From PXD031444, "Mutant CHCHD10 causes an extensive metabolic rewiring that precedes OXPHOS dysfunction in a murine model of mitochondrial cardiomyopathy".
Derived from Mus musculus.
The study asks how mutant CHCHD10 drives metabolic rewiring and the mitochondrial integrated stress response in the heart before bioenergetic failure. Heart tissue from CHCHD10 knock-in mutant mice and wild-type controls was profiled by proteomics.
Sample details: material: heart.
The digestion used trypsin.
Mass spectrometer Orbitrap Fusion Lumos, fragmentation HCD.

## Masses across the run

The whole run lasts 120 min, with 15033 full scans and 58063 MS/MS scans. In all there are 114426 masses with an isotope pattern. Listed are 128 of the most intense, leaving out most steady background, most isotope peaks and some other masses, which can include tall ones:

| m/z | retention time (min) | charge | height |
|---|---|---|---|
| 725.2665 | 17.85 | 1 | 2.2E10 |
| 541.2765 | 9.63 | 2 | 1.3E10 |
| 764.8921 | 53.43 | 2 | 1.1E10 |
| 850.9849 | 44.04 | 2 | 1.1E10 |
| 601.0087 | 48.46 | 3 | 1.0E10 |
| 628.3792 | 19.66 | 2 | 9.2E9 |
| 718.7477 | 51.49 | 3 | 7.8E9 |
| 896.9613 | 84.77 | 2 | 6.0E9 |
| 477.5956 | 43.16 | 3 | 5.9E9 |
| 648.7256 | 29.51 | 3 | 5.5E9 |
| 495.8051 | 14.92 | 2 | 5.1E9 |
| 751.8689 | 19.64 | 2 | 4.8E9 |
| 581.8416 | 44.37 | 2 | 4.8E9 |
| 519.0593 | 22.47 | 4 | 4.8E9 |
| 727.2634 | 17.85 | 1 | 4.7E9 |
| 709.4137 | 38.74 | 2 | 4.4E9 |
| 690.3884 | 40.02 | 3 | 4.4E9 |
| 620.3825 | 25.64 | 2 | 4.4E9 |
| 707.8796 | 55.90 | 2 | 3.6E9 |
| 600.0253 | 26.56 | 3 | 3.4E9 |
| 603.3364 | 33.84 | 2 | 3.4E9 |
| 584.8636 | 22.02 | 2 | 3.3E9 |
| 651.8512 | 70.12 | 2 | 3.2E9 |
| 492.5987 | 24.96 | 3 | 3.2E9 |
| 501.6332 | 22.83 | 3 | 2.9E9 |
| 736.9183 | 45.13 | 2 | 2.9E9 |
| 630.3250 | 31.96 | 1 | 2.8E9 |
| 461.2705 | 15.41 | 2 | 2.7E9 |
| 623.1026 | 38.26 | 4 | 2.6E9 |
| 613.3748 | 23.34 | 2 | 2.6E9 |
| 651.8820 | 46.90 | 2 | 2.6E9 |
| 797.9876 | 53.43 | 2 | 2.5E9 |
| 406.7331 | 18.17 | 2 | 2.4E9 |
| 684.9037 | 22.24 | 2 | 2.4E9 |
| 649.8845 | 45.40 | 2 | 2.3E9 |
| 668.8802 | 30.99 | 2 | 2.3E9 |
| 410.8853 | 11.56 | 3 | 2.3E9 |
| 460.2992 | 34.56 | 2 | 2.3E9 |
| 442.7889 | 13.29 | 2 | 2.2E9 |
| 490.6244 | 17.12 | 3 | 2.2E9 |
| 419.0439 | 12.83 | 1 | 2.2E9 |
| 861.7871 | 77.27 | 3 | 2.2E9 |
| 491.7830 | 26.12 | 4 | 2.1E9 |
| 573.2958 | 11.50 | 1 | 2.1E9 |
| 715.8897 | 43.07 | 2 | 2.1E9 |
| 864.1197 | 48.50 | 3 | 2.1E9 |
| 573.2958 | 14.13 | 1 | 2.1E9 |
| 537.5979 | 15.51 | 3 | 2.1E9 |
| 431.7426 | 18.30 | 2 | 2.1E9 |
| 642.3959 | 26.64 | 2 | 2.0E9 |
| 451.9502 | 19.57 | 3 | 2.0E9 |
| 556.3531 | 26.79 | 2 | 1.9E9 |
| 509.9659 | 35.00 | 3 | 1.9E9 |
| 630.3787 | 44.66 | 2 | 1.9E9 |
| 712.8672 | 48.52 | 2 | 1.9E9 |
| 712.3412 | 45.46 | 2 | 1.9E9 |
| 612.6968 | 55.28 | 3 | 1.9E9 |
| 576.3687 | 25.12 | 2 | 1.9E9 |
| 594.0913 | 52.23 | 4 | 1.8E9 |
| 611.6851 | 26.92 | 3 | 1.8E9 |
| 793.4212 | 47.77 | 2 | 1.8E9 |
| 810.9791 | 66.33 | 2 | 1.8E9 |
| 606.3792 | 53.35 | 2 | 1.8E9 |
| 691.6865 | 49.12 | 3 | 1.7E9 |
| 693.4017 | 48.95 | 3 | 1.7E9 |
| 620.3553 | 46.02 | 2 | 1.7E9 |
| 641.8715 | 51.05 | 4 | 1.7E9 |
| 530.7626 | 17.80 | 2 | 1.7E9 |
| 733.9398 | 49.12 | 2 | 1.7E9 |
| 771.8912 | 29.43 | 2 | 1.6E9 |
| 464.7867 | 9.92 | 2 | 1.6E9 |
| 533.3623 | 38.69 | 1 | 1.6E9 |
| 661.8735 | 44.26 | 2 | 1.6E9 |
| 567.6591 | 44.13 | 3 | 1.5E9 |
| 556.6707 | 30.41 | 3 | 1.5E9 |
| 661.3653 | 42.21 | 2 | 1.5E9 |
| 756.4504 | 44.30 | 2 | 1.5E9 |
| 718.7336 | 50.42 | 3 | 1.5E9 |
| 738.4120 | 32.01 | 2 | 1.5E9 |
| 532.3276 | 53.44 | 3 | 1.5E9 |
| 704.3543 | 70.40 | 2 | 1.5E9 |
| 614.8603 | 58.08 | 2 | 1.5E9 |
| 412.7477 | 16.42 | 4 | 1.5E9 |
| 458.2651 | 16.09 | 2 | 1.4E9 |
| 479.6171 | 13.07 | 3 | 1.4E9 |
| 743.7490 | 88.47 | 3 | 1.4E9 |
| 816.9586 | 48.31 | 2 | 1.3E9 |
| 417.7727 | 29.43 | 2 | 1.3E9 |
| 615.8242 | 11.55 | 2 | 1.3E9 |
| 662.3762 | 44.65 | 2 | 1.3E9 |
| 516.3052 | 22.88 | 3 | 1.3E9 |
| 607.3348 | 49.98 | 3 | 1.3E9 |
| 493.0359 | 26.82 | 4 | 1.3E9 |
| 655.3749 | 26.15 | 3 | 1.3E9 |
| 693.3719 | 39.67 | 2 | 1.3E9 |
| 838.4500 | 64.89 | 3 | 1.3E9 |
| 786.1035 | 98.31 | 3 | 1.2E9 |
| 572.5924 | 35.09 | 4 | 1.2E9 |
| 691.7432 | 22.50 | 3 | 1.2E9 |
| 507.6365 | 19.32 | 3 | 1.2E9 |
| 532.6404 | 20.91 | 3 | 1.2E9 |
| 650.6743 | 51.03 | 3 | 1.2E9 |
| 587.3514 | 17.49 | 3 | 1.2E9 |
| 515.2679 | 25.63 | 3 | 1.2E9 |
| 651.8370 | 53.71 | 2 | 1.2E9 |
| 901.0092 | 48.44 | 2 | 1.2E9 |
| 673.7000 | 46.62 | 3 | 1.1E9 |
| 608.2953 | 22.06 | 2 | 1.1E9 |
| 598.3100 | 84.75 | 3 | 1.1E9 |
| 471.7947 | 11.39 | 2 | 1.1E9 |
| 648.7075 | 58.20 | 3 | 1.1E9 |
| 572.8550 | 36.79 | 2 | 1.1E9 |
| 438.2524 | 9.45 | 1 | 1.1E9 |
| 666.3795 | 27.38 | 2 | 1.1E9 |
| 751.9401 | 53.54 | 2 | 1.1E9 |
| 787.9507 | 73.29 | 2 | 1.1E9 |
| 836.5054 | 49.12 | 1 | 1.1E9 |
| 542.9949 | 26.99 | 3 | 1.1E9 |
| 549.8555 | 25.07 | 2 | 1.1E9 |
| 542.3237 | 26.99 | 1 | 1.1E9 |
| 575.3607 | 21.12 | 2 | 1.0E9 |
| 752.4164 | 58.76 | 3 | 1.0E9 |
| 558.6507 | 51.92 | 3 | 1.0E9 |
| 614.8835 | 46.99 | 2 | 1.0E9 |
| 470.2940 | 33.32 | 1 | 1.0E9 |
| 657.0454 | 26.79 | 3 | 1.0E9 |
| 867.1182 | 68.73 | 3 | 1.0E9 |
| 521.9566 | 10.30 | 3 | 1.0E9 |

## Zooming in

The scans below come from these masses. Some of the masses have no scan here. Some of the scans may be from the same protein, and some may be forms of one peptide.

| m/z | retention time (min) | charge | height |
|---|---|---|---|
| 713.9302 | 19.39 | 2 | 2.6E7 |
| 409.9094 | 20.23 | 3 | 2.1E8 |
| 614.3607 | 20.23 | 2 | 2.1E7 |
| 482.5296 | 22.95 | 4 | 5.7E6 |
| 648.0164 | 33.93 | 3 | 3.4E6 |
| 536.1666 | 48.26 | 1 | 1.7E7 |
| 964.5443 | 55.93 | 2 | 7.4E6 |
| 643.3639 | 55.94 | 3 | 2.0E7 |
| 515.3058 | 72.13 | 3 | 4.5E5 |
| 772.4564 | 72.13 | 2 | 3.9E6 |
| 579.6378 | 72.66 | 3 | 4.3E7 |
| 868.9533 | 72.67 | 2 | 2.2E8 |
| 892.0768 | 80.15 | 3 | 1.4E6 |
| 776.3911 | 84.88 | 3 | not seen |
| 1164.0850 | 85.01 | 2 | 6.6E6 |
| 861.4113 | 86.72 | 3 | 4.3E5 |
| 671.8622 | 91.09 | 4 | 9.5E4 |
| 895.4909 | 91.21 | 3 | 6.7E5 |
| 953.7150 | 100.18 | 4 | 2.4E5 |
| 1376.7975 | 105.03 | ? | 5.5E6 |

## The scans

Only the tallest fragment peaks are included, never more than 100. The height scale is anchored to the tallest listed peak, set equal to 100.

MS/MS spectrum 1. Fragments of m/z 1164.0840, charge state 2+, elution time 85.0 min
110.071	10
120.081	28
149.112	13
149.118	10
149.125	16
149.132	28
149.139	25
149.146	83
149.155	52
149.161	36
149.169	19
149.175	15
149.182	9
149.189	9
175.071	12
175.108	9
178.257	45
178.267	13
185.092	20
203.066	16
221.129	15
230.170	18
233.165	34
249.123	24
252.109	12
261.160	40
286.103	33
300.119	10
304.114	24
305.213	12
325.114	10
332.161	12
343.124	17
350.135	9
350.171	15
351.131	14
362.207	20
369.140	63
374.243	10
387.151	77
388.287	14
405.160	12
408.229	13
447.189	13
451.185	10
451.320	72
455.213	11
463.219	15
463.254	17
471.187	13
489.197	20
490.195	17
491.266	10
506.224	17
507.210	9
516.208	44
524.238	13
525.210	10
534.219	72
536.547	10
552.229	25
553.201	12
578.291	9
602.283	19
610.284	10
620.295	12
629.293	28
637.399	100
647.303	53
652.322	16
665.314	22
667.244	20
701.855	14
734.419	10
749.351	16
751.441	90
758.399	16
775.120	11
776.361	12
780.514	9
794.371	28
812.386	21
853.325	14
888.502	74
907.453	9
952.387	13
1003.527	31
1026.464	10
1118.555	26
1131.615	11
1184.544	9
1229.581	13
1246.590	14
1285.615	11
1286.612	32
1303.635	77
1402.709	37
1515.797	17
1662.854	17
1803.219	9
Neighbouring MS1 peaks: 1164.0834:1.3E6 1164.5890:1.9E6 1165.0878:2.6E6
Assigned peaks: y1 +K(+304.21) (451.320), y2 +W (637.399), y3 +N (751.441), y4 +H (888.502), y5 +D (1003.527), y6 +D (1118.555), y8 +GQ (1303.635), y8(2+) (652.322), y9 +V (1402.709), y9(2+) (701.855), y10 +L (1515.797), y10(2+) (758.399), y11 +F (1662.854), b2 +SD (203.066), b3 +T (304.114), b4 +T (405.160), b5 +F (552.229), b6 +L (665.314), b7 +F (812.386), y3-NH3 (734.419), y7-NH3 (1229.581), y8-H2O (1285.615), y8-NH3 (1286.612), b3-H2O (286.103), b4-H2O (387.151), b5-H2O (534.219), b6-H2O (647.303), b7-H2O (794.371), b8-H2O (907.453), a2 (175.071), a5 (524.238), internal TF-CO (221.129), internal FL-CO (233.165), internal TF (249.123), internal HN (252.109), internal FL (261.160), internal TTF-H2O (332.161), internal TTF (350.171), internal TFL (362.207), internal LFL (374.243), internal FLF (408.229), internal TTFL (463.254), imm(H) (110.071), imm(F) (120.081), tag ion (305.213)
Top candidate: SDTTFLFLVGQDDHNWK(+304.21) (0.99)
From: Acyl-coenzyme A thioesterase 2, mitochondrial (Acot2, Q9QYR9) (or a close relative)

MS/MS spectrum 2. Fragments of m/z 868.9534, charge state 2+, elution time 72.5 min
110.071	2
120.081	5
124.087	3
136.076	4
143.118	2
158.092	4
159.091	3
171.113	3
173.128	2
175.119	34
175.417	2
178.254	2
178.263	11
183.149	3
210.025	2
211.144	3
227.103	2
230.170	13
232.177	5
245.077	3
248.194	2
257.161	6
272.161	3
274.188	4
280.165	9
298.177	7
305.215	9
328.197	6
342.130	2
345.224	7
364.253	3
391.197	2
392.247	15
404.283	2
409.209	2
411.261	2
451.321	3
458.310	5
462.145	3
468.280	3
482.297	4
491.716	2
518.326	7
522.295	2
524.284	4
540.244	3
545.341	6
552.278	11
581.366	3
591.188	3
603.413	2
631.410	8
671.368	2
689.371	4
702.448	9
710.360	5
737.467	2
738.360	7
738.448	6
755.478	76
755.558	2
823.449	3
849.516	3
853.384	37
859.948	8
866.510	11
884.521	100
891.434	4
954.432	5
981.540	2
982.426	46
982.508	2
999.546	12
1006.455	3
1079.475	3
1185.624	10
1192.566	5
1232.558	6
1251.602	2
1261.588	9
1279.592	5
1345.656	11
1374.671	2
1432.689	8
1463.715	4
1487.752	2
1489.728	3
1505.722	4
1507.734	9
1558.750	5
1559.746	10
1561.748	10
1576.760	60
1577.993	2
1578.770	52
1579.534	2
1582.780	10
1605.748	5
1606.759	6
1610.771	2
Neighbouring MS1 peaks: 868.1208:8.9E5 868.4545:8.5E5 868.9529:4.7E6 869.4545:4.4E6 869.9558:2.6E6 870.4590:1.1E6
Assigned peaks: y1 +R (175.119), y2 +V (274.188), y3 +A (345.224), y4 +I (458.310), y5 +S (545.341), y7 +PL (755.478), y8 +E (884.521), y9 +D (999.546), y10 +W (1185.624), y11 +C(+57.02) (1345.656), b1 +(+304.21)-S (392.247), b2 +C(+57.02) (552.278), b3 +W (738.360), b4 +D (853.384), b5 +E (982.426), b6 +P (1079.475), b7 +L (1192.566), b8 +S (1279.592), b10 +IA (1463.715), y1-NH3 (158.092), y2-NH3 (257.161), y3-NH3 (328.197), y7-H2O (737.467), y7-NH3 (738.448), y8-H2O (866.510), y9-H2O (981.540), b8-H2O (1261.588), b9-H2O (1374.671), a1 (364.253), a2 (524.284), a3 (710.360), a5 (954.432), a8 (1251.602), p-H2O(2+) (859.948), internal AV-CO (143.118), internal AV (171.113), internal PL-CO (183.149), internal PL (211.144), internal EP (227.103), internal DE (245.077), internal SIA (272.161), internal PLS-H2O (280.165), internal PLS (298.177), internal DEP (342.130), internal PLSI (411.261), internal C(+57.02)WD (462.145), internal PLSIA (482.297), internal PLSIAV (581.366), internal C(+57.02)WDE (591.188), imm(W) (159.091), tag ion (305.215)
Top candidate: (+304.21)-SC(+57.02)WDEPLSIAVR (0.99)
From: Acyl-coenzyme A thioesterase 2, mitochondrial (Acot2, Q9QYR9) (or a close relative)

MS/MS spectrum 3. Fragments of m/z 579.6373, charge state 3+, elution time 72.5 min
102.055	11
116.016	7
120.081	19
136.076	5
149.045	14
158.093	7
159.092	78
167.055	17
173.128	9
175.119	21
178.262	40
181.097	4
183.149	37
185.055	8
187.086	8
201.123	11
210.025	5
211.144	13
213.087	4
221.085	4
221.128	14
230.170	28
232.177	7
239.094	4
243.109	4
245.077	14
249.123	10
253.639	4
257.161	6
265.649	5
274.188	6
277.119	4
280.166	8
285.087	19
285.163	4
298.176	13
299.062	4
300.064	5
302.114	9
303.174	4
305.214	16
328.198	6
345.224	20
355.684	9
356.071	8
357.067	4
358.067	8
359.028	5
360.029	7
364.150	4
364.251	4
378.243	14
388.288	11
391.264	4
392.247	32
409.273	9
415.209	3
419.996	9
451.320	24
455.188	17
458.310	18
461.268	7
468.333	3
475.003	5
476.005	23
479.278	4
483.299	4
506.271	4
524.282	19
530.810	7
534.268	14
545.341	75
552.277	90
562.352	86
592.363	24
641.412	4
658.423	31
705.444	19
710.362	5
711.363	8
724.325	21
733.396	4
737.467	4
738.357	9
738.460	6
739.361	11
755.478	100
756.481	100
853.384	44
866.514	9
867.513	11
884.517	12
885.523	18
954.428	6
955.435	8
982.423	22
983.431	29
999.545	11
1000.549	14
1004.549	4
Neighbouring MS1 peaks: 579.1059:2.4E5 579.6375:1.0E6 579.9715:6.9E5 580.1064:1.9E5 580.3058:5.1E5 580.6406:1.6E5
The same neutral mass as scan 2, at another charge and at about the same time. The peaks in common include that scan's y1, y2, y3, y4, y5, y7, y8 and y9.
Assigned peaks: y1 +R (175.119), y2 +V (274.188), y3 +A (345.224), y4 +I (458.310), y5 +S (545.341), y6 +L (658.423), y7 +P (755.478), y7(2+) (378.243), y8 +E (884.517), y9 +D (999.545), b1 +(+304.21)-S (392.247), b2 +C(+57.02) (552.277), b3 +W (738.357), b4 +D (853.384), b5 +E (982.423), y1-NH3 (158.093), y2-NH3 (257.161), y3-NH3 (328.198), y7-H2O (737.467), y8-H2O (866.514), b2-H2O (534.268), a1 (364.251), a2 (524.282), a3 (710.362), a5 (954.428), internal LS-CO (173.128), internal PL-CO (183.149), internal LS (201.123), internal PL (211.144), internal DE (245.077), internal PLS-H2O (280.166), internal PLS (298.176), internal WD (302.114), imm(E) (102.055), imm(W) (159.092), tag ion (305.214)
Top candidate: (+304.21)-SC(+57.02)WDEPLSIAVR (0.99)
From: Acyl-coenzyme A thioesterase 2, mitochondrial (Acot2, Q9QYR9) (or a close relative)

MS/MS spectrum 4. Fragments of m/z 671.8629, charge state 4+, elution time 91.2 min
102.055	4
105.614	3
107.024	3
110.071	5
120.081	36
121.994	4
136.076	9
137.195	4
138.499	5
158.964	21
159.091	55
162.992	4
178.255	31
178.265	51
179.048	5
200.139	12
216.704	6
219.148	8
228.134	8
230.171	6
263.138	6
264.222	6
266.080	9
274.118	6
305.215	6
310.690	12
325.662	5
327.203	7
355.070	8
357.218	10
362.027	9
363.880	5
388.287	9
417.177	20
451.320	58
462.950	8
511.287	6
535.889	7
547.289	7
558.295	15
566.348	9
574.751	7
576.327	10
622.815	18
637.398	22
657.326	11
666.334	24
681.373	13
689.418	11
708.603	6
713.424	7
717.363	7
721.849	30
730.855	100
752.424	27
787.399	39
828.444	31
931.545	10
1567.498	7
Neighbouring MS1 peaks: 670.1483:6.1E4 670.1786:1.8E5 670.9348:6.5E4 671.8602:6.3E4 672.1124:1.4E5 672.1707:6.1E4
Assigned peaks: y1 +K(+304.21) (451.320), y2 +W (637.398), y3 +D (752.424), b4 (713.424), b4(2+) (357.218), b8(2+) (558.295), b9(2+) +E (622.815), b10(2+) +S (666.334), b11(2+) +E (730.855), b12(2+) +I (787.399), y2-NH3(2+) (310.690), b10-H2O(2+) (657.326), b11-H2O(2+) (721.849), imm(E) (102.055), imm(H) (110.071), imm(F) (120.081), imm(W) (159.091), tag ion (305.215)
Top candidate: (+304.21)-AVTHVGMDESEIIFVDWK(+304.21) (0.99)
From: Alpha-1-acid glycoprotein 2 (Orm2, P07361) (or a close relative)

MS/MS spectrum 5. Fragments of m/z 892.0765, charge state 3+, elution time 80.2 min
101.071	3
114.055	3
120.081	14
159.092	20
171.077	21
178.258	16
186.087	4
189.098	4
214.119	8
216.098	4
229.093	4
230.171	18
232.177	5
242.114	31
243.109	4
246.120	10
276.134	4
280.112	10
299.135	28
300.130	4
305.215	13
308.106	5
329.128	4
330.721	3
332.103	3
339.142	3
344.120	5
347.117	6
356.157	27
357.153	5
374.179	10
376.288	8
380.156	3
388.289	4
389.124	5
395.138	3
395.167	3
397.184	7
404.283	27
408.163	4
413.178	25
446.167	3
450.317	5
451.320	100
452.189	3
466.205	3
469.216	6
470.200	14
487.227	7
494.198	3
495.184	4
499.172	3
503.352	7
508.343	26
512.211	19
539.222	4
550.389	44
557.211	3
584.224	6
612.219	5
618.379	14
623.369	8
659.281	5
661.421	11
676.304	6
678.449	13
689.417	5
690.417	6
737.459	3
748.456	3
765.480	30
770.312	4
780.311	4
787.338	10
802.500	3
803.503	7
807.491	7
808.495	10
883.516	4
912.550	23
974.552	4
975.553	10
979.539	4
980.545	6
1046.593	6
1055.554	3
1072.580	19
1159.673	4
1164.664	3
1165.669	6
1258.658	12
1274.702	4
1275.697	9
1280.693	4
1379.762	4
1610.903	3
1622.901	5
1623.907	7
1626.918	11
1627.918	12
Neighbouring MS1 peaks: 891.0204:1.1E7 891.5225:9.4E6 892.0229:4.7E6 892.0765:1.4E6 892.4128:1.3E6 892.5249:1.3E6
Assigned peaks: y1 +K(+304.21) (451.320), y2 +V (550.389), y3 +Q (678.449), y4 +S (765.480), y5 +F (912.550), y6 +C(+57.02) (1072.580), y7 +W (1258.658), b1 +(+42.01)-A (114.055), b2 +G (171.077), b3 +A (242.114), b4 +G (299.135), b5 +G (356.157), b6 +G (413.178), b7 +G (470.200), y3-NH3 (661.421), y4-NH3 (748.456), y6-NH3 (1055.554), b6-H2O (395.167), b7-H2O (452.189), b8-H2O (612.219), b10-H2O (780.311), a3 (214.119), internal GAG (186.087), internal SQ (216.098), internal GGN (229.093), internal GAGG (243.109), internal FQ (276.134), internal C(+57.02)F-CO (280.112), internal AGGN (300.130), internal C(+57.02)F (308.106), internal C(+57.02)PA (329.128), internal GGGC(+57.02) (332.103), internal GGND (344.120), internal WC(+57.02) (347.117), internal C(+57.02)FS (395.138), internal PAGGN (397.184), internal PAGGND (512.211), imm(Q) (101.071), imm(F) (120.081), imm(W) (159.092), tag ion (305.215)
Top candidate: (+42.01)-AGAGGGGC(+57.02)PAGGNDFQWC(+57.02)FSQVK(+304.21) (0.99)
From: Serine/threonine-protein phosphatase 2A 55 kDa regulatory subunit B delta isoform (Ppp2r2d, Q925E7)

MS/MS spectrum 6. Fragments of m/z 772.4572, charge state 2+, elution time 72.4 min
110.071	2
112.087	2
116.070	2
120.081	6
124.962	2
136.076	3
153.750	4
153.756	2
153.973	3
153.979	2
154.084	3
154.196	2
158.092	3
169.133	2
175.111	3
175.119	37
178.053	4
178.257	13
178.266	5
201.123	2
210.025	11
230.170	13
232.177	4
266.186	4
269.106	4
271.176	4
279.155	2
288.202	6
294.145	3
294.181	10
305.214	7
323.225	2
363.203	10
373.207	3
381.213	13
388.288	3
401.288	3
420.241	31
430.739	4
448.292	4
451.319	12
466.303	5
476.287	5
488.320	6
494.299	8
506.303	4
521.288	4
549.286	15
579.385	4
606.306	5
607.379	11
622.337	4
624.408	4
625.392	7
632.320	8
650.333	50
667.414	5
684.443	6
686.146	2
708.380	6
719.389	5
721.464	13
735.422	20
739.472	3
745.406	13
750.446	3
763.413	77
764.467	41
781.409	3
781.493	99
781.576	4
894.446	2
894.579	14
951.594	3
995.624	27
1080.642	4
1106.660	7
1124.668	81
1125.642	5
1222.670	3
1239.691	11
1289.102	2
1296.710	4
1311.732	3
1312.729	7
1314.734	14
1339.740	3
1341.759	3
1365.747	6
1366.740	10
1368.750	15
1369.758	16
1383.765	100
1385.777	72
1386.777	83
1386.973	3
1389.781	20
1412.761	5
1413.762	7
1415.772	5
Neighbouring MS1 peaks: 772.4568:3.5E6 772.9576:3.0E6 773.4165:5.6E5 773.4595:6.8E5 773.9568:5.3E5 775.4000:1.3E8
Assigned peaks: y1 +R (175.119), y2 +L (288.202), y3 +L (401.288), y4 +S (488.320), y6 +PV (684.443), y7 +P (781.493), y8 +I (894.579), y9 +T (995.624), y10 +E (1124.668), b1 +(+304.21)-D (420.241), b2 +E (549.286), b3 +T (650.333), b4 +I (763.413), y1-NH3 (158.092), y2-NH3 (271.176), y6-NH3 (667.414), y7-NH3 (764.467), y10-H2O (1106.660), b3-H2O (632.320), b4-H2O (745.406), a2 (521.288), a3 (622.337), a4 (735.422), internal SL (201.123), internal PPV (294.181), internal PPVS (381.213), internal PPVSL (494.299), internal PPVSLL (607.379), imm(R-NH3) (112.087), tag ion (305.214)
Top candidate: (+304.21)-DETIPPVSLLR (0.99)
From: Acyl-coenzyme A thioesterase 2, mitochondrial (Acot2, Q9QYR9)

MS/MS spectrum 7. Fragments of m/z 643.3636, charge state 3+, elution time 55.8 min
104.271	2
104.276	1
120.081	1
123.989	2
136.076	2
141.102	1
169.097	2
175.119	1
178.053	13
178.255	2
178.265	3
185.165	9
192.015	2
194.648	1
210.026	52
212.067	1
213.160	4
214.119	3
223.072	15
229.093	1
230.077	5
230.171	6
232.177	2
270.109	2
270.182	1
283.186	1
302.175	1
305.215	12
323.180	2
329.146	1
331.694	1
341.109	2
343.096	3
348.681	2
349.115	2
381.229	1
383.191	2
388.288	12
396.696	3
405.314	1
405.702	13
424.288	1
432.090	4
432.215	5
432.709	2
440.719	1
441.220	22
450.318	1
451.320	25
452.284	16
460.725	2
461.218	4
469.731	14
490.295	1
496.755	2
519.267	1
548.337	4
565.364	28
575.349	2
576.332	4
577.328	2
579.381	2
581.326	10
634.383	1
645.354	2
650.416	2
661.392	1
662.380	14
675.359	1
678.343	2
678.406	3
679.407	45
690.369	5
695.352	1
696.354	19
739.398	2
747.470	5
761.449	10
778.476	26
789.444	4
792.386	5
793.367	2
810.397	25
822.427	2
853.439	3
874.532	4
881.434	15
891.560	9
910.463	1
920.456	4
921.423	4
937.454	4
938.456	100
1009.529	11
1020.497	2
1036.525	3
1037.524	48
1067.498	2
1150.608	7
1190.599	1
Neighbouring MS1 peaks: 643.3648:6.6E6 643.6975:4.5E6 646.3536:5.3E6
Assigned peaks: y1 +K(+304.21) (451.320), y2 +N (565.364), y2(2+) (283.186), y3 +N (679.407), y4 +V (778.476), y5 +I (891.560), b1 +(+304.21)-F (452.284), b2 +E (581.326), b3 +D (696.354), b4 +N (810.397), b5 +A (881.434), b6 +G (938.456), b7 +V (1037.524), b8 +I (1150.608), y2-NH3 (548.337), y3-H2O (661.392), y3-NH3 (662.380), y3-NH3(2+) (331.694), y4-NH3 (761.449), y4-NH3(2+) (381.229), y5-NH3 (874.532), b3-H2O (678.343), b4-H2O (792.386), b4-NH3 (793.367), b6-NH3 (921.423), b7-NH3 (1020.497), a1 (424.288), a5 (853.439), a6 (910.463), a7 (1009.529), internal VI-CO (185.165), internal VI (213.160), internal VN (214.119), internal NN (229.093), internal DN (230.077), internal GVI (270.182), imm(F) (120.081), tag ion (305.215)
Top candidate: (+304.21)-FEDNAGVIVNNK(+304.21) (0.99)
From: Large ribosomal subunit protein uL14 (Rpl23, P62830)

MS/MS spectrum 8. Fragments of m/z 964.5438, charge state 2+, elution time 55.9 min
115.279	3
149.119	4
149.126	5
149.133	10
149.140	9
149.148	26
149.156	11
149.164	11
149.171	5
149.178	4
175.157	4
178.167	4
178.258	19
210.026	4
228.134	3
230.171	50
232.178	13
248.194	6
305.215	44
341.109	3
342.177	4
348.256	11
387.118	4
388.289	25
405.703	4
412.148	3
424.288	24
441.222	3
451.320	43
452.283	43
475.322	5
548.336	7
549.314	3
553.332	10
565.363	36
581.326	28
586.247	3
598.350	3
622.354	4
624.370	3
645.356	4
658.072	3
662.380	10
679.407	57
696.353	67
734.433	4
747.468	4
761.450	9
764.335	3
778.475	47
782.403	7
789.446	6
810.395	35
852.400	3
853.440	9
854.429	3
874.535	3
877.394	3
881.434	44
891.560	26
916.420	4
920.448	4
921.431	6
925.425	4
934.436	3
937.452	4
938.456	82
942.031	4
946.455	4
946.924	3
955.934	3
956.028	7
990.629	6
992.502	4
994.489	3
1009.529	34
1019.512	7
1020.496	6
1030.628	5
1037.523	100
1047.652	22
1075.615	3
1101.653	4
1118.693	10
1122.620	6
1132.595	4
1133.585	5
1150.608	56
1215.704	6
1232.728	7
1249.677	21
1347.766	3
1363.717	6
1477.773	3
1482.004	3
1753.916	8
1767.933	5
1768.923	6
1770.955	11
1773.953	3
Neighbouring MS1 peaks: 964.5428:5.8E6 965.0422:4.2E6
Same neutral mass as scan 7, in a different charge state and at about the same time. Shared peaks include scan 7's b6, b7, b8, y1, y2, y3, y4 and y5.
Assigned peaks: y1 +K(+304.21) (451.320), y2 +N (565.363), y3 +N (679.407), y4 +V (778.475), y5 +I (891.560), y6 +V (990.629), y7 +G (1047.652), y8 +A (1118.693), y9 +N (1232.728), y10 +D (1347.766), b1 +(+304.21)-F (452.283), b2 +E (581.326), b3 +D (696.353), b4 +N (810.395), b5 +A (881.434), b6 +G (938.456), b7 +V (1037.523), b8 +I (1150.608), b9 +V (1249.677), b10 +N (1363.717), b11 +N (1477.773), y2-NH3 (548.336), y3-NH3 (662.380), y4-NH3 (761.450), y5-NH3 (874.535), y7-NH3 (1030.628), y8-NH3 (1101.653), y9-NH3 (1215.704), b6-H2O (920.448), b6-NH3 (921.431), b7-H2O (1019.512), b7-NH3 (1020.496), b8-H2O (1132.595), b8-NH3 (1133.585), a1 (424.288), a2 (553.332), a4 (782.403), a5 (853.440), a7 (1009.529), a8 (1122.620), p-NH3(2+) (956.028), internal AGV (228.134), internal NAGV (342.177), tag ion (305.215)
Top candidate: (+304.21)-FEDNAGVIVNNK(+304.21) (0.99)
From: Large ribosomal subunit protein uL14 (Rpl23, P62830)

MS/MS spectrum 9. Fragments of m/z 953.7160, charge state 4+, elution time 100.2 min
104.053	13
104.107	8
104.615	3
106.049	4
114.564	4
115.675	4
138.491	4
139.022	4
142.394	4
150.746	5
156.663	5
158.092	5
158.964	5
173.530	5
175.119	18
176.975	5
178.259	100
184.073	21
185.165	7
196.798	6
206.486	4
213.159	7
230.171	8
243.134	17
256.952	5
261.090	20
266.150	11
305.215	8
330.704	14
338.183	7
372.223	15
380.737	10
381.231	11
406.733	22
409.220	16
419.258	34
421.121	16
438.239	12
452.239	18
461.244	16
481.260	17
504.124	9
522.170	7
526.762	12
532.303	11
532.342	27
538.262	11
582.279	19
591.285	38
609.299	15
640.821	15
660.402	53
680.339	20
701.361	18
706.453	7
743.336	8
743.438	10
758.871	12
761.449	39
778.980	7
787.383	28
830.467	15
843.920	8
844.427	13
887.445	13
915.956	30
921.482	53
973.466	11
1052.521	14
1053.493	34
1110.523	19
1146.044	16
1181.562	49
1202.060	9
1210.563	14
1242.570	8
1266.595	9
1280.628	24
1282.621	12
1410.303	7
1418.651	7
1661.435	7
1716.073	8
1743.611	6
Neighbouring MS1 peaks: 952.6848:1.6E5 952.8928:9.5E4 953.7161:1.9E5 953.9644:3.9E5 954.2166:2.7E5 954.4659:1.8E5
Assigned peaks: y1 +R (175.119), y2 +Y (338.183), y3 +A (409.220), y4 +E (538.262), y5 +A (609.299), y6 +A (680.339), y9(2+) +C(+57.02)K(+304.21)E (701.361), y10(2+) +D (758.871), y11(2+) +G (787.383), y12(2+) +L (843.920), y13(2+) +S (887.445), y14(2+) +G (915.956), y15(2+) +D (973.466), y16(2+) +C(+57.02) (1053.493), y20(2+) (1266.595), b1 +(+304.21)-N (419.258), b2 +L (532.342), b3 +Q (660.402), b4 +T (761.449), b5 +C(+57.02) (921.482), b6 +M (1052.521), b7 +E (1181.562), b8 +V (1280.628), y1-NH3 (158.092), y5-H2O (591.285), b4-H2O (743.438), internal VL-CO (185.165), internal VL (213.159), internal LE (243.134), internal ME (261.090), internal C(+57.02)ME (421.121), internal TC(+57.02)ME (522.170), imm(M) (104.053), tag ion (305.215), y12(2+) M+1 (844.427)
Top candidate: (+304.21)-NLQTC(+57.02)MEVLEALC(+57.02)DGSLGDC(+57.02)K(+304.21)EAAEAYR (0.99)
From: N-alpha-acetyltransferase 15, NatA auxiliary subunit (Naa15, Q80UM3)

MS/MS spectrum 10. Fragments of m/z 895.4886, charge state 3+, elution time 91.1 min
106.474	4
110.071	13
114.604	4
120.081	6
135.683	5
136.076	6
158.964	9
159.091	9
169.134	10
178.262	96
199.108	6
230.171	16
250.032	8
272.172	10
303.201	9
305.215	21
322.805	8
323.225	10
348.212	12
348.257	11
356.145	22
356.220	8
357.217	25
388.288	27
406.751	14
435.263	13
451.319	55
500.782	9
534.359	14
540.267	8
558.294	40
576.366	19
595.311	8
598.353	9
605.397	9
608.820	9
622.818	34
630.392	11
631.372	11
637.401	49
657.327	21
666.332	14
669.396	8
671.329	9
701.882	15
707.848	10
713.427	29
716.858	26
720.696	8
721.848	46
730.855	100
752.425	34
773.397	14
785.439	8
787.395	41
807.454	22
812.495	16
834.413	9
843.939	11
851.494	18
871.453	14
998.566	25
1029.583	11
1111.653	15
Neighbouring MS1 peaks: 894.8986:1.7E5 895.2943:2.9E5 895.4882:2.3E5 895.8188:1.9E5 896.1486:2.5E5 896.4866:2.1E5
Same neutral mass as scan 4, in a different charge state and at about the same time. Shared peaks include that scan's b8(2+), b9(2+), b10(2+), b11(2+), b12(2+), y1, y2 and y3.
Assigned peaks: y1 +K(+304.21) (451.319), y2 +W (637.401), y3 +D (752.425), y4 +V (851.494), y5 +F (998.566), y6 +I (1111.653), b3 +(+304.21)-AVT (576.366), b4 +H (713.427), b4(2+) (357.217), b5 +V (812.495), b5(2+) (406.751), b6(2+) +G (435.263), b7(2+) +M (500.782), b8(2+) +D (558.294), b9(2+) +E (622.818), b10(2+) +S (666.332), b11(2+) +E (730.855), b12(2+) +I (787.395), b13(2+) +I (843.939), b4-H2O(2+) (348.212), b10-H2O(2+) (657.327), b11-H2O(2+) (721.848), a1 (348.257), internal EII (356.220), imm(H) (110.071), imm(F) (120.081), imm(W) (159.091), tag ion (305.215)
Top candidate: (+304.21)-AVTHVGMDESEIIFVDWK(+304.21) (0.90)
From: Alpha-1-acid glycoprotein 2 (Orm2, P07361) (or a close relative)

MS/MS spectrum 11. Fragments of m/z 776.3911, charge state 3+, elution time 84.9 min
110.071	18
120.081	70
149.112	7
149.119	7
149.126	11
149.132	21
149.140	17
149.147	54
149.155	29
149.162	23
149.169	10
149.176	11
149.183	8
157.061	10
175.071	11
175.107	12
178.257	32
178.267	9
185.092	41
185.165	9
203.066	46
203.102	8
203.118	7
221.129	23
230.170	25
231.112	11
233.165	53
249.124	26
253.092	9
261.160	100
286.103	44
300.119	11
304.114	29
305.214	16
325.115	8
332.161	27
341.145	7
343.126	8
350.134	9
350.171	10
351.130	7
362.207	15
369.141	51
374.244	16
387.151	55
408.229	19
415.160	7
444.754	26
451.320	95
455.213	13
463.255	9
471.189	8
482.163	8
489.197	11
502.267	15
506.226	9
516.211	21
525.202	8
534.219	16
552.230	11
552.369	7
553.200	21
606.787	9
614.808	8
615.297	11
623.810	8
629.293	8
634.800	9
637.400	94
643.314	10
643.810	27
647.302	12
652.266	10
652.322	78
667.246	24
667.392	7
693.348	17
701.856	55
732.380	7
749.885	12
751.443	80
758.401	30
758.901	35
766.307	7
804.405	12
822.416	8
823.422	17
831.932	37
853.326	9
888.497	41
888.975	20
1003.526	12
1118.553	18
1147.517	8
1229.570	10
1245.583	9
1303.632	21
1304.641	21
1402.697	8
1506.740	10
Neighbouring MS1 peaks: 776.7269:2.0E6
The same neutral mass as scan 1, at another charge and at about the same time. Shared peaks include scan 1's y4, y5, y6, y8, y8(2+), y9, y9(2+) and y10(2+).
Assigned peaks: y1 +K(+304.21) (451.320), y2 +W (637.400), y3 +N (751.443), y4 +H (888.497), y4(2+) (444.754), y5 +D (1003.526), y5(2+) (502.267), y6 +D (1118.553), y7(2+) +Q (623.810), y8 +G (1303.632), y8(2+) (652.322), y9 +V (1402.697), y9(2+) (701.856), y10(2+) +L (758.401), y11(2+) +F (831.932), b2 +SD (203.066), b3 +T (304.114), b5 +TF (552.230), y7-H2O(2+) (614.808), y7-NH3(2+) (615.297), y8-H2O(2+) (643.314), y8-NH3(2+) (643.810), y9-NH3(2+) (693.348), y10-NH3(2+) (749.885), y11-NH3(2+) (823.422), b3-H2O (286.103), b4-H2O (387.151), b5-H2O (534.219), b6-H2O (647.302), a2 (175.071), internal TT-CO (175.107), internal TT-H2O (185.092), internal TT (203.102), internal TF-CO (221.129), internal TF-H2O (231.112), internal FL-CO (233.165), internal TF (249.124), internal DH (253.092), internal FL (261.160), internal TTF-H2O (332.161), internal TTF (350.171), internal TFL (362.207), internal LFL (374.244), internal FLF (408.229), internal TTFL (463.255), internal DDHN (482.163), imm(H) (110.071), imm(F) (120.081), tag ion (305.214), y10(2+) M+1 (758.901), y8 M+1 (1304.641)
Top candidate: SDTTFLFLVGQDDHNWK(+304.21) (0.99)
From: Acyl-coenzyme A thioesterase 2, mitochondrial (Acot2, Q9QYR9) (or a close relative)

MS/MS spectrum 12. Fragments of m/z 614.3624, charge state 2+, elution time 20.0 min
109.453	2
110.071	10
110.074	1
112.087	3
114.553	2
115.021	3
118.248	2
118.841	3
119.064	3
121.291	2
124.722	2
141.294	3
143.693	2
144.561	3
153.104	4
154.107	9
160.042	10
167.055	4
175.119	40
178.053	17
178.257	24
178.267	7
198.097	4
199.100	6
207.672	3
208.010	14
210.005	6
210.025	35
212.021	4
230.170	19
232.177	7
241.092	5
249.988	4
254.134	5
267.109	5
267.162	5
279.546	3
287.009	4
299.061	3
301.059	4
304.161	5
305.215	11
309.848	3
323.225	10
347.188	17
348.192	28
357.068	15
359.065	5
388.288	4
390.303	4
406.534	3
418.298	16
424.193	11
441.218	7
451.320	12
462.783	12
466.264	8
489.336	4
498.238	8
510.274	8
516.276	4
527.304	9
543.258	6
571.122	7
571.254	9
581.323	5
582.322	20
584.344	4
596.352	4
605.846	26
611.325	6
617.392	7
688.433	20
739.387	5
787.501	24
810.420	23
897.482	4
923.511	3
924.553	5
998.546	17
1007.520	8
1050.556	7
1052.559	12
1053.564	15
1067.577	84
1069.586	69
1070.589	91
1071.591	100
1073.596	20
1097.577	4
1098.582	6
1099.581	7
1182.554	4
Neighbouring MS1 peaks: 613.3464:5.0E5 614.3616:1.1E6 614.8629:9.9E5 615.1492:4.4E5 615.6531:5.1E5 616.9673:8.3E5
Assigned peaks: y1 +R (175.119), y2 +E (304.161), y3 +H (441.218), y5 +AV (611.325), y6 +Q (739.387), y7 +A (810.420), b1 +(+304.21)-L (418.298), b2 +A (489.336), b3 +Q (617.392), b4 +A (688.433), b5 +V (787.501), b6 +H (924.553), b6(2+) (462.783), b7(2+) +E (527.304), y3-NH3 (424.193), a1 (390.303), p-NH3(2+) (605.846), imm(H) (110.071), imm(R-NH3) (112.087), tag ion (305.215)
Top candidate: (+304.21)-LAQAVHER (0.99)
From: Acyl-coenzyme A thioesterase 2, mitochondrial (Acot2, Q9QYR9)

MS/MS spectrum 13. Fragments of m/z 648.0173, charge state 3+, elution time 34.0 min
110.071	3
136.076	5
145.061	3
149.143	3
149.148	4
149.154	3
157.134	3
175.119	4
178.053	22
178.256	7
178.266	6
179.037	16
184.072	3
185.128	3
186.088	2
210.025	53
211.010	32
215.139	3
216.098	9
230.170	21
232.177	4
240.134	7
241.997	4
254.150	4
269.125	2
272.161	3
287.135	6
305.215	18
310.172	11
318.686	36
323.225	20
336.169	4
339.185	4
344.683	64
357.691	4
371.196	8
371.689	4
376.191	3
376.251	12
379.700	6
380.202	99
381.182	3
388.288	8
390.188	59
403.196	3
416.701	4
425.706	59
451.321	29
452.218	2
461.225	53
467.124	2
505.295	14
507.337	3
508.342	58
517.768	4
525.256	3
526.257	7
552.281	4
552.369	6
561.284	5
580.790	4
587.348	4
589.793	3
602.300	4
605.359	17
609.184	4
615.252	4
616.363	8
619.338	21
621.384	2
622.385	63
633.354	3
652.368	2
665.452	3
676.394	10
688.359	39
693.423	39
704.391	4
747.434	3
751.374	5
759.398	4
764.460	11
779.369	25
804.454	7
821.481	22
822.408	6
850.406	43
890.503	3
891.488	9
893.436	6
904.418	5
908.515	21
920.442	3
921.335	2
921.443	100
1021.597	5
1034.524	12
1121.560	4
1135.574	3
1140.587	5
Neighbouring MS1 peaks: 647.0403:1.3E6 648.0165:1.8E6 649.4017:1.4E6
Assigned peaks: y1 +K(+304.21) (451.321), y2 +G (508.342), y3 +N (622.385), y4 +A (693.423), y5 +A (764.460), y6 +G (821.481), y7 +S (908.515), y8 +L (1021.597), b1 +(+304.21)-A (376.251), b2 +E (505.295), b3 +N (619.338), b4 +C(+57.02) (779.369), b5 +A (850.406), b6 +A (921.443), b7 +L (1034.524), b8 +S (1121.560), y3-NH3 (605.359), y4-NH3 (676.394), y5-NH3 (747.434), y6-NH3 (804.454), y7-H2O (890.503), y7-NH3 (891.488), b6-NH3 (904.418), a4 (751.374), a5 (822.408), internal SGA (216.098), internal ALS-H2O (254.150), internal ALS (272.161), internal SGAA (287.135), tag ion (305.215)
Top candidate: (+304.21)-AENC(+57.02)AALSGAANGK(+304.21) (0.99)
From: Tetranectin (Clec3b, P43025)

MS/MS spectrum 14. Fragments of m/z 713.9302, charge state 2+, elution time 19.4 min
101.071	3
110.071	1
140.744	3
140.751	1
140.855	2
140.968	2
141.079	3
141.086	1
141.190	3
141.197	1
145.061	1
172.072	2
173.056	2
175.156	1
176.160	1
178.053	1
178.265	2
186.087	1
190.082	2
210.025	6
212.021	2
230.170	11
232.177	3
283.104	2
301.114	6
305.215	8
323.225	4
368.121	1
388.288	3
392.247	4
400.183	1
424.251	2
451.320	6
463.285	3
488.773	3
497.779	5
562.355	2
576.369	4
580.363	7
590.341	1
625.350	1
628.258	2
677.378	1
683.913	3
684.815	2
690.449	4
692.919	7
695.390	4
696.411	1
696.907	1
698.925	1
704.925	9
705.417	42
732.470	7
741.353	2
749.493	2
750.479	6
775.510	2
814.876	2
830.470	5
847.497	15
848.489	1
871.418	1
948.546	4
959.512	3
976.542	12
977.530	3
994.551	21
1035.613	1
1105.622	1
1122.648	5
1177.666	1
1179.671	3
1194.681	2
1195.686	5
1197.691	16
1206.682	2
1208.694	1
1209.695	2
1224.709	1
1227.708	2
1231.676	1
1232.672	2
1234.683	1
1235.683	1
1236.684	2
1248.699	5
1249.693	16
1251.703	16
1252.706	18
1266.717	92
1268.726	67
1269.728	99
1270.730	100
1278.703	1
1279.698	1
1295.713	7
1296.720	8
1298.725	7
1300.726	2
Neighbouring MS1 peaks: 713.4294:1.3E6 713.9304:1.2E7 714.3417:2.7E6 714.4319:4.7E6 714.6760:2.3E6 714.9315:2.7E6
Assigned peaks: y1 +K(+304.21) (451.320), y2 +E (580.363), y3 +D (695.390), y6 +ALR (1035.613), b1 +(+304.21)-S (392.247), b2 +A (463.285), b3 +L (576.369), b4 +R (732.470), b5 +D (847.497), b5(2+) (424.251), b6 +E (976.542), b6(2+) (488.773), y2-H2O (562.355), y3-H2O (677.378), b5-NH3 (830.470), b6-NH3 (959.512), a6 (948.546), p-H2O(2+) (704.925), p-NH3(2+) (705.417), tag ion (305.215)
Top candidate: (+304.21)-SALRDEK(+304.21) (0.98)
From: Acyl-coenzyme A thioesterase 2, mitochondrial (Acot2, Q9QYR9)

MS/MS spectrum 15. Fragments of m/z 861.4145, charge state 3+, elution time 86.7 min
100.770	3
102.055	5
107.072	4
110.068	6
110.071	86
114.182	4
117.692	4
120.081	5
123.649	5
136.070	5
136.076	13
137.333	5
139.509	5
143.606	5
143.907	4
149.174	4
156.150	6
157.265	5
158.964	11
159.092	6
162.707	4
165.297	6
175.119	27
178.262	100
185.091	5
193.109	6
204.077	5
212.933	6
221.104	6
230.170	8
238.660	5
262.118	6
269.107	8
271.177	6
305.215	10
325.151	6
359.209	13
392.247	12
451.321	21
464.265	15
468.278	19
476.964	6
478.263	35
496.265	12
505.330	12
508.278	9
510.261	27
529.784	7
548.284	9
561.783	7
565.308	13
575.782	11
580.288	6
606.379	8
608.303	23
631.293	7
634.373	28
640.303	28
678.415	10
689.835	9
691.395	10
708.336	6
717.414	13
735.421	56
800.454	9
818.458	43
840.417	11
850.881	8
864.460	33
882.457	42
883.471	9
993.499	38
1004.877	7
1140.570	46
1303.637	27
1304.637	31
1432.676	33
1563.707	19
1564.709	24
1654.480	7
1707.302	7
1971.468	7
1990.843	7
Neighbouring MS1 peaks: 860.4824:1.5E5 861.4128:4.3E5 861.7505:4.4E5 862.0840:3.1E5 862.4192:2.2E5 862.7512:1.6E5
Assigned peaks: y1 +R (175.119), y4 +NYL (565.308), y7 +EAV (864.460), y8 +E (993.499), y9 +F (1140.570), y10 +Y (1303.637), y11 +E (1432.676), y12 +M (1563.707), b1 +(+304.21)-S (392.247), b2 +I (505.330), b3 +E (634.373), b4 +T (735.421), b5 +M(+15.99) (882.457), b6(2+) +H (510.261), b7(2+) +M (575.782), b8(2+) +E (640.303), y2-NH3 (271.177), y4-NH3 (548.284), y9-H2O(2+) (561.783), b4-H2O (717.414), b5-CH4SO (818.458), b8-H2O(2+) (631.293), a3 (606.379), internal HM (269.107), imm(E) (102.055), imm(H) (110.071), imm(F) (120.081), imm(Y) (136.076), tag ion (305.215), y10 M+1 (1304.637), y12 M+1 (1564.709)
Top candidate: (+304.21)-SIETM(+15.99)HMEYFEEAVNYLR (0.98)
From: Acyl-coenzyme A thioesterase 2, mitochondrial (Acot2, Q9QYR9)

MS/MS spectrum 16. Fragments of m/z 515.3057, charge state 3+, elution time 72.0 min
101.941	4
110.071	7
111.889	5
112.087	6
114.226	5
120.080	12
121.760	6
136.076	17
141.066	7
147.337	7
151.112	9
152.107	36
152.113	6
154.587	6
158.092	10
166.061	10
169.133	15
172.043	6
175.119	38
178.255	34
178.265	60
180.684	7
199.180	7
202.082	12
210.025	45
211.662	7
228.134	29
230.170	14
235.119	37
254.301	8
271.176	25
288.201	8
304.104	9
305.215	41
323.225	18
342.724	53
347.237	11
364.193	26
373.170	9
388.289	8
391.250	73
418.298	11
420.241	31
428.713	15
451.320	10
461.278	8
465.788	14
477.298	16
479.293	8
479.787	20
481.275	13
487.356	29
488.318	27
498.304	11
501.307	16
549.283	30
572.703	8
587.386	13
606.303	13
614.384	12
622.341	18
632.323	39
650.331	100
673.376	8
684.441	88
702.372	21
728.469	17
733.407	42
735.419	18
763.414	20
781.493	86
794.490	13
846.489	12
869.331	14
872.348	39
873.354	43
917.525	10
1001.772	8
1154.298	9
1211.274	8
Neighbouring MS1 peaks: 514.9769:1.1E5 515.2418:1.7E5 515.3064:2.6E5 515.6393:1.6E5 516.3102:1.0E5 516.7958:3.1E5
The same neutral mass as scan 6, at another charge and at about the same time. The peaks in common include scan 6's b2, b3, b4, y1, y2, y4, y6 and y7.
Assigned peaks: y1 +R (175.119), y2 +L (288.201), y4 +SL (488.318), y5 +V (587.386), y6 +P (684.441), y6(2+) (342.724), y7 +P (781.493), y7(2+) (391.250), b1 +(+304.21)-D (420.241), b2 +E (549.283), b3 +T (650.331), b4 +I (763.414), y1-NH3 (158.092), y2-NH3 (271.176), b3-H2O (632.323), a3 (622.341), a4 (735.419), imm(R-NH3) (112.087), tag ion (305.215)
Top candidate: (+304.21)-DETIPPVSLLR (0.99)
From: Acyl-coenzyme A thioesterase 2, mitochondrial (Acot2, Q9QYR9)

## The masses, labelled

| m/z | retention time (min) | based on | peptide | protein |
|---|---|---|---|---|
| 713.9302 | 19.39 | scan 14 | (+304.21)-SALRDEK(+304.21) | Acot2 |
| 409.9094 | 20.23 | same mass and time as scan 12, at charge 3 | (+304.21)-LAQAVHER | Acot2 |
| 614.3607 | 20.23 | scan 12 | (+304.21)-LAQAVHER | Acot2 |
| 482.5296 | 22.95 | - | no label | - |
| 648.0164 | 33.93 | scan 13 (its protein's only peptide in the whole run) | (+304.21)-AENC(+57.02)AALSGAANGK(+304.21) | Clec3b (rests on one peptide) |
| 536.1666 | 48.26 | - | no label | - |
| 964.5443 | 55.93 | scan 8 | (+304.21)-FEDNAGVIVNNK(+304.21) | Rpl23 |
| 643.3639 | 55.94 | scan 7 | (+304.21)-FEDNAGVIVNNK(+304.21) | Rpl23 |
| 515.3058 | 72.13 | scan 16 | (+304.21)-DETIPPVSLLR | Acot2 |
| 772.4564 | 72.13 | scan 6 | (+304.21)-DETIPPVSLLR | Acot2 |
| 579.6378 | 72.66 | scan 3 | (+304.21)-SC(+57.02)WDEPLSIAVR | Acot2 (or a close relative) |
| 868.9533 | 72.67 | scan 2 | (+304.21)-SC(+57.02)WDEPLSIAVR | Acot2 (or a close relative) |
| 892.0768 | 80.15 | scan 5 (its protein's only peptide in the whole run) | (+42.01)-AGAGGGGC(+57.02)PAGGNDFQWC(+57.02)FSQVK(+304.21) | Ppp2r2d (rests on one peptide) |
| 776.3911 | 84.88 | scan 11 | SDTTFLFLVGQDDHNWK(+304.21) | Acot2 (or a close relative) |
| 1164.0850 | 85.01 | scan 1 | SDTTFLFLVGQDDHNWK(+304.21) | Acot2 (or a close relative) |
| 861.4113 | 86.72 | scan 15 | (+304.21)-SIETM(+15.99)HMEYFEEAVNYLR | Acot2 |
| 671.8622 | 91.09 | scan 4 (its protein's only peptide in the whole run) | (+304.21)-AVTHVGMDESEIIFVDWK(+304.21) | Orm2 (or a close relative) (rests on one peptide) |
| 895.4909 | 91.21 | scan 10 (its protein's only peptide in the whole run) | (+304.21)-AVTHVGMDESEIIFVDWK(+304.21) | Orm2 (or a close relative) (rests on one peptide) |
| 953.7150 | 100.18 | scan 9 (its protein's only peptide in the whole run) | (+304.21)-NLQTC(+57.02)MEVLEALC(+57.02)DGSLGDC(+57.02)K(+304.21)EAAEAYR | Naa15 (rests on one peptide) |
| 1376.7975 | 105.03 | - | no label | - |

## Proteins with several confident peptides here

- Scans 1, 2, 3, 6, 11, 12, 14, 15 and 16: 6 peptides of Acyl-coenzyme A thioesterase 2, mitochondrial (Acot2, Q9QYR9). These scans cover residues 54-65, 77-83, 161-168, 240-257, 310-320 and 353-369 of its 453 residues. 2 of the peptides could also come from a close relative.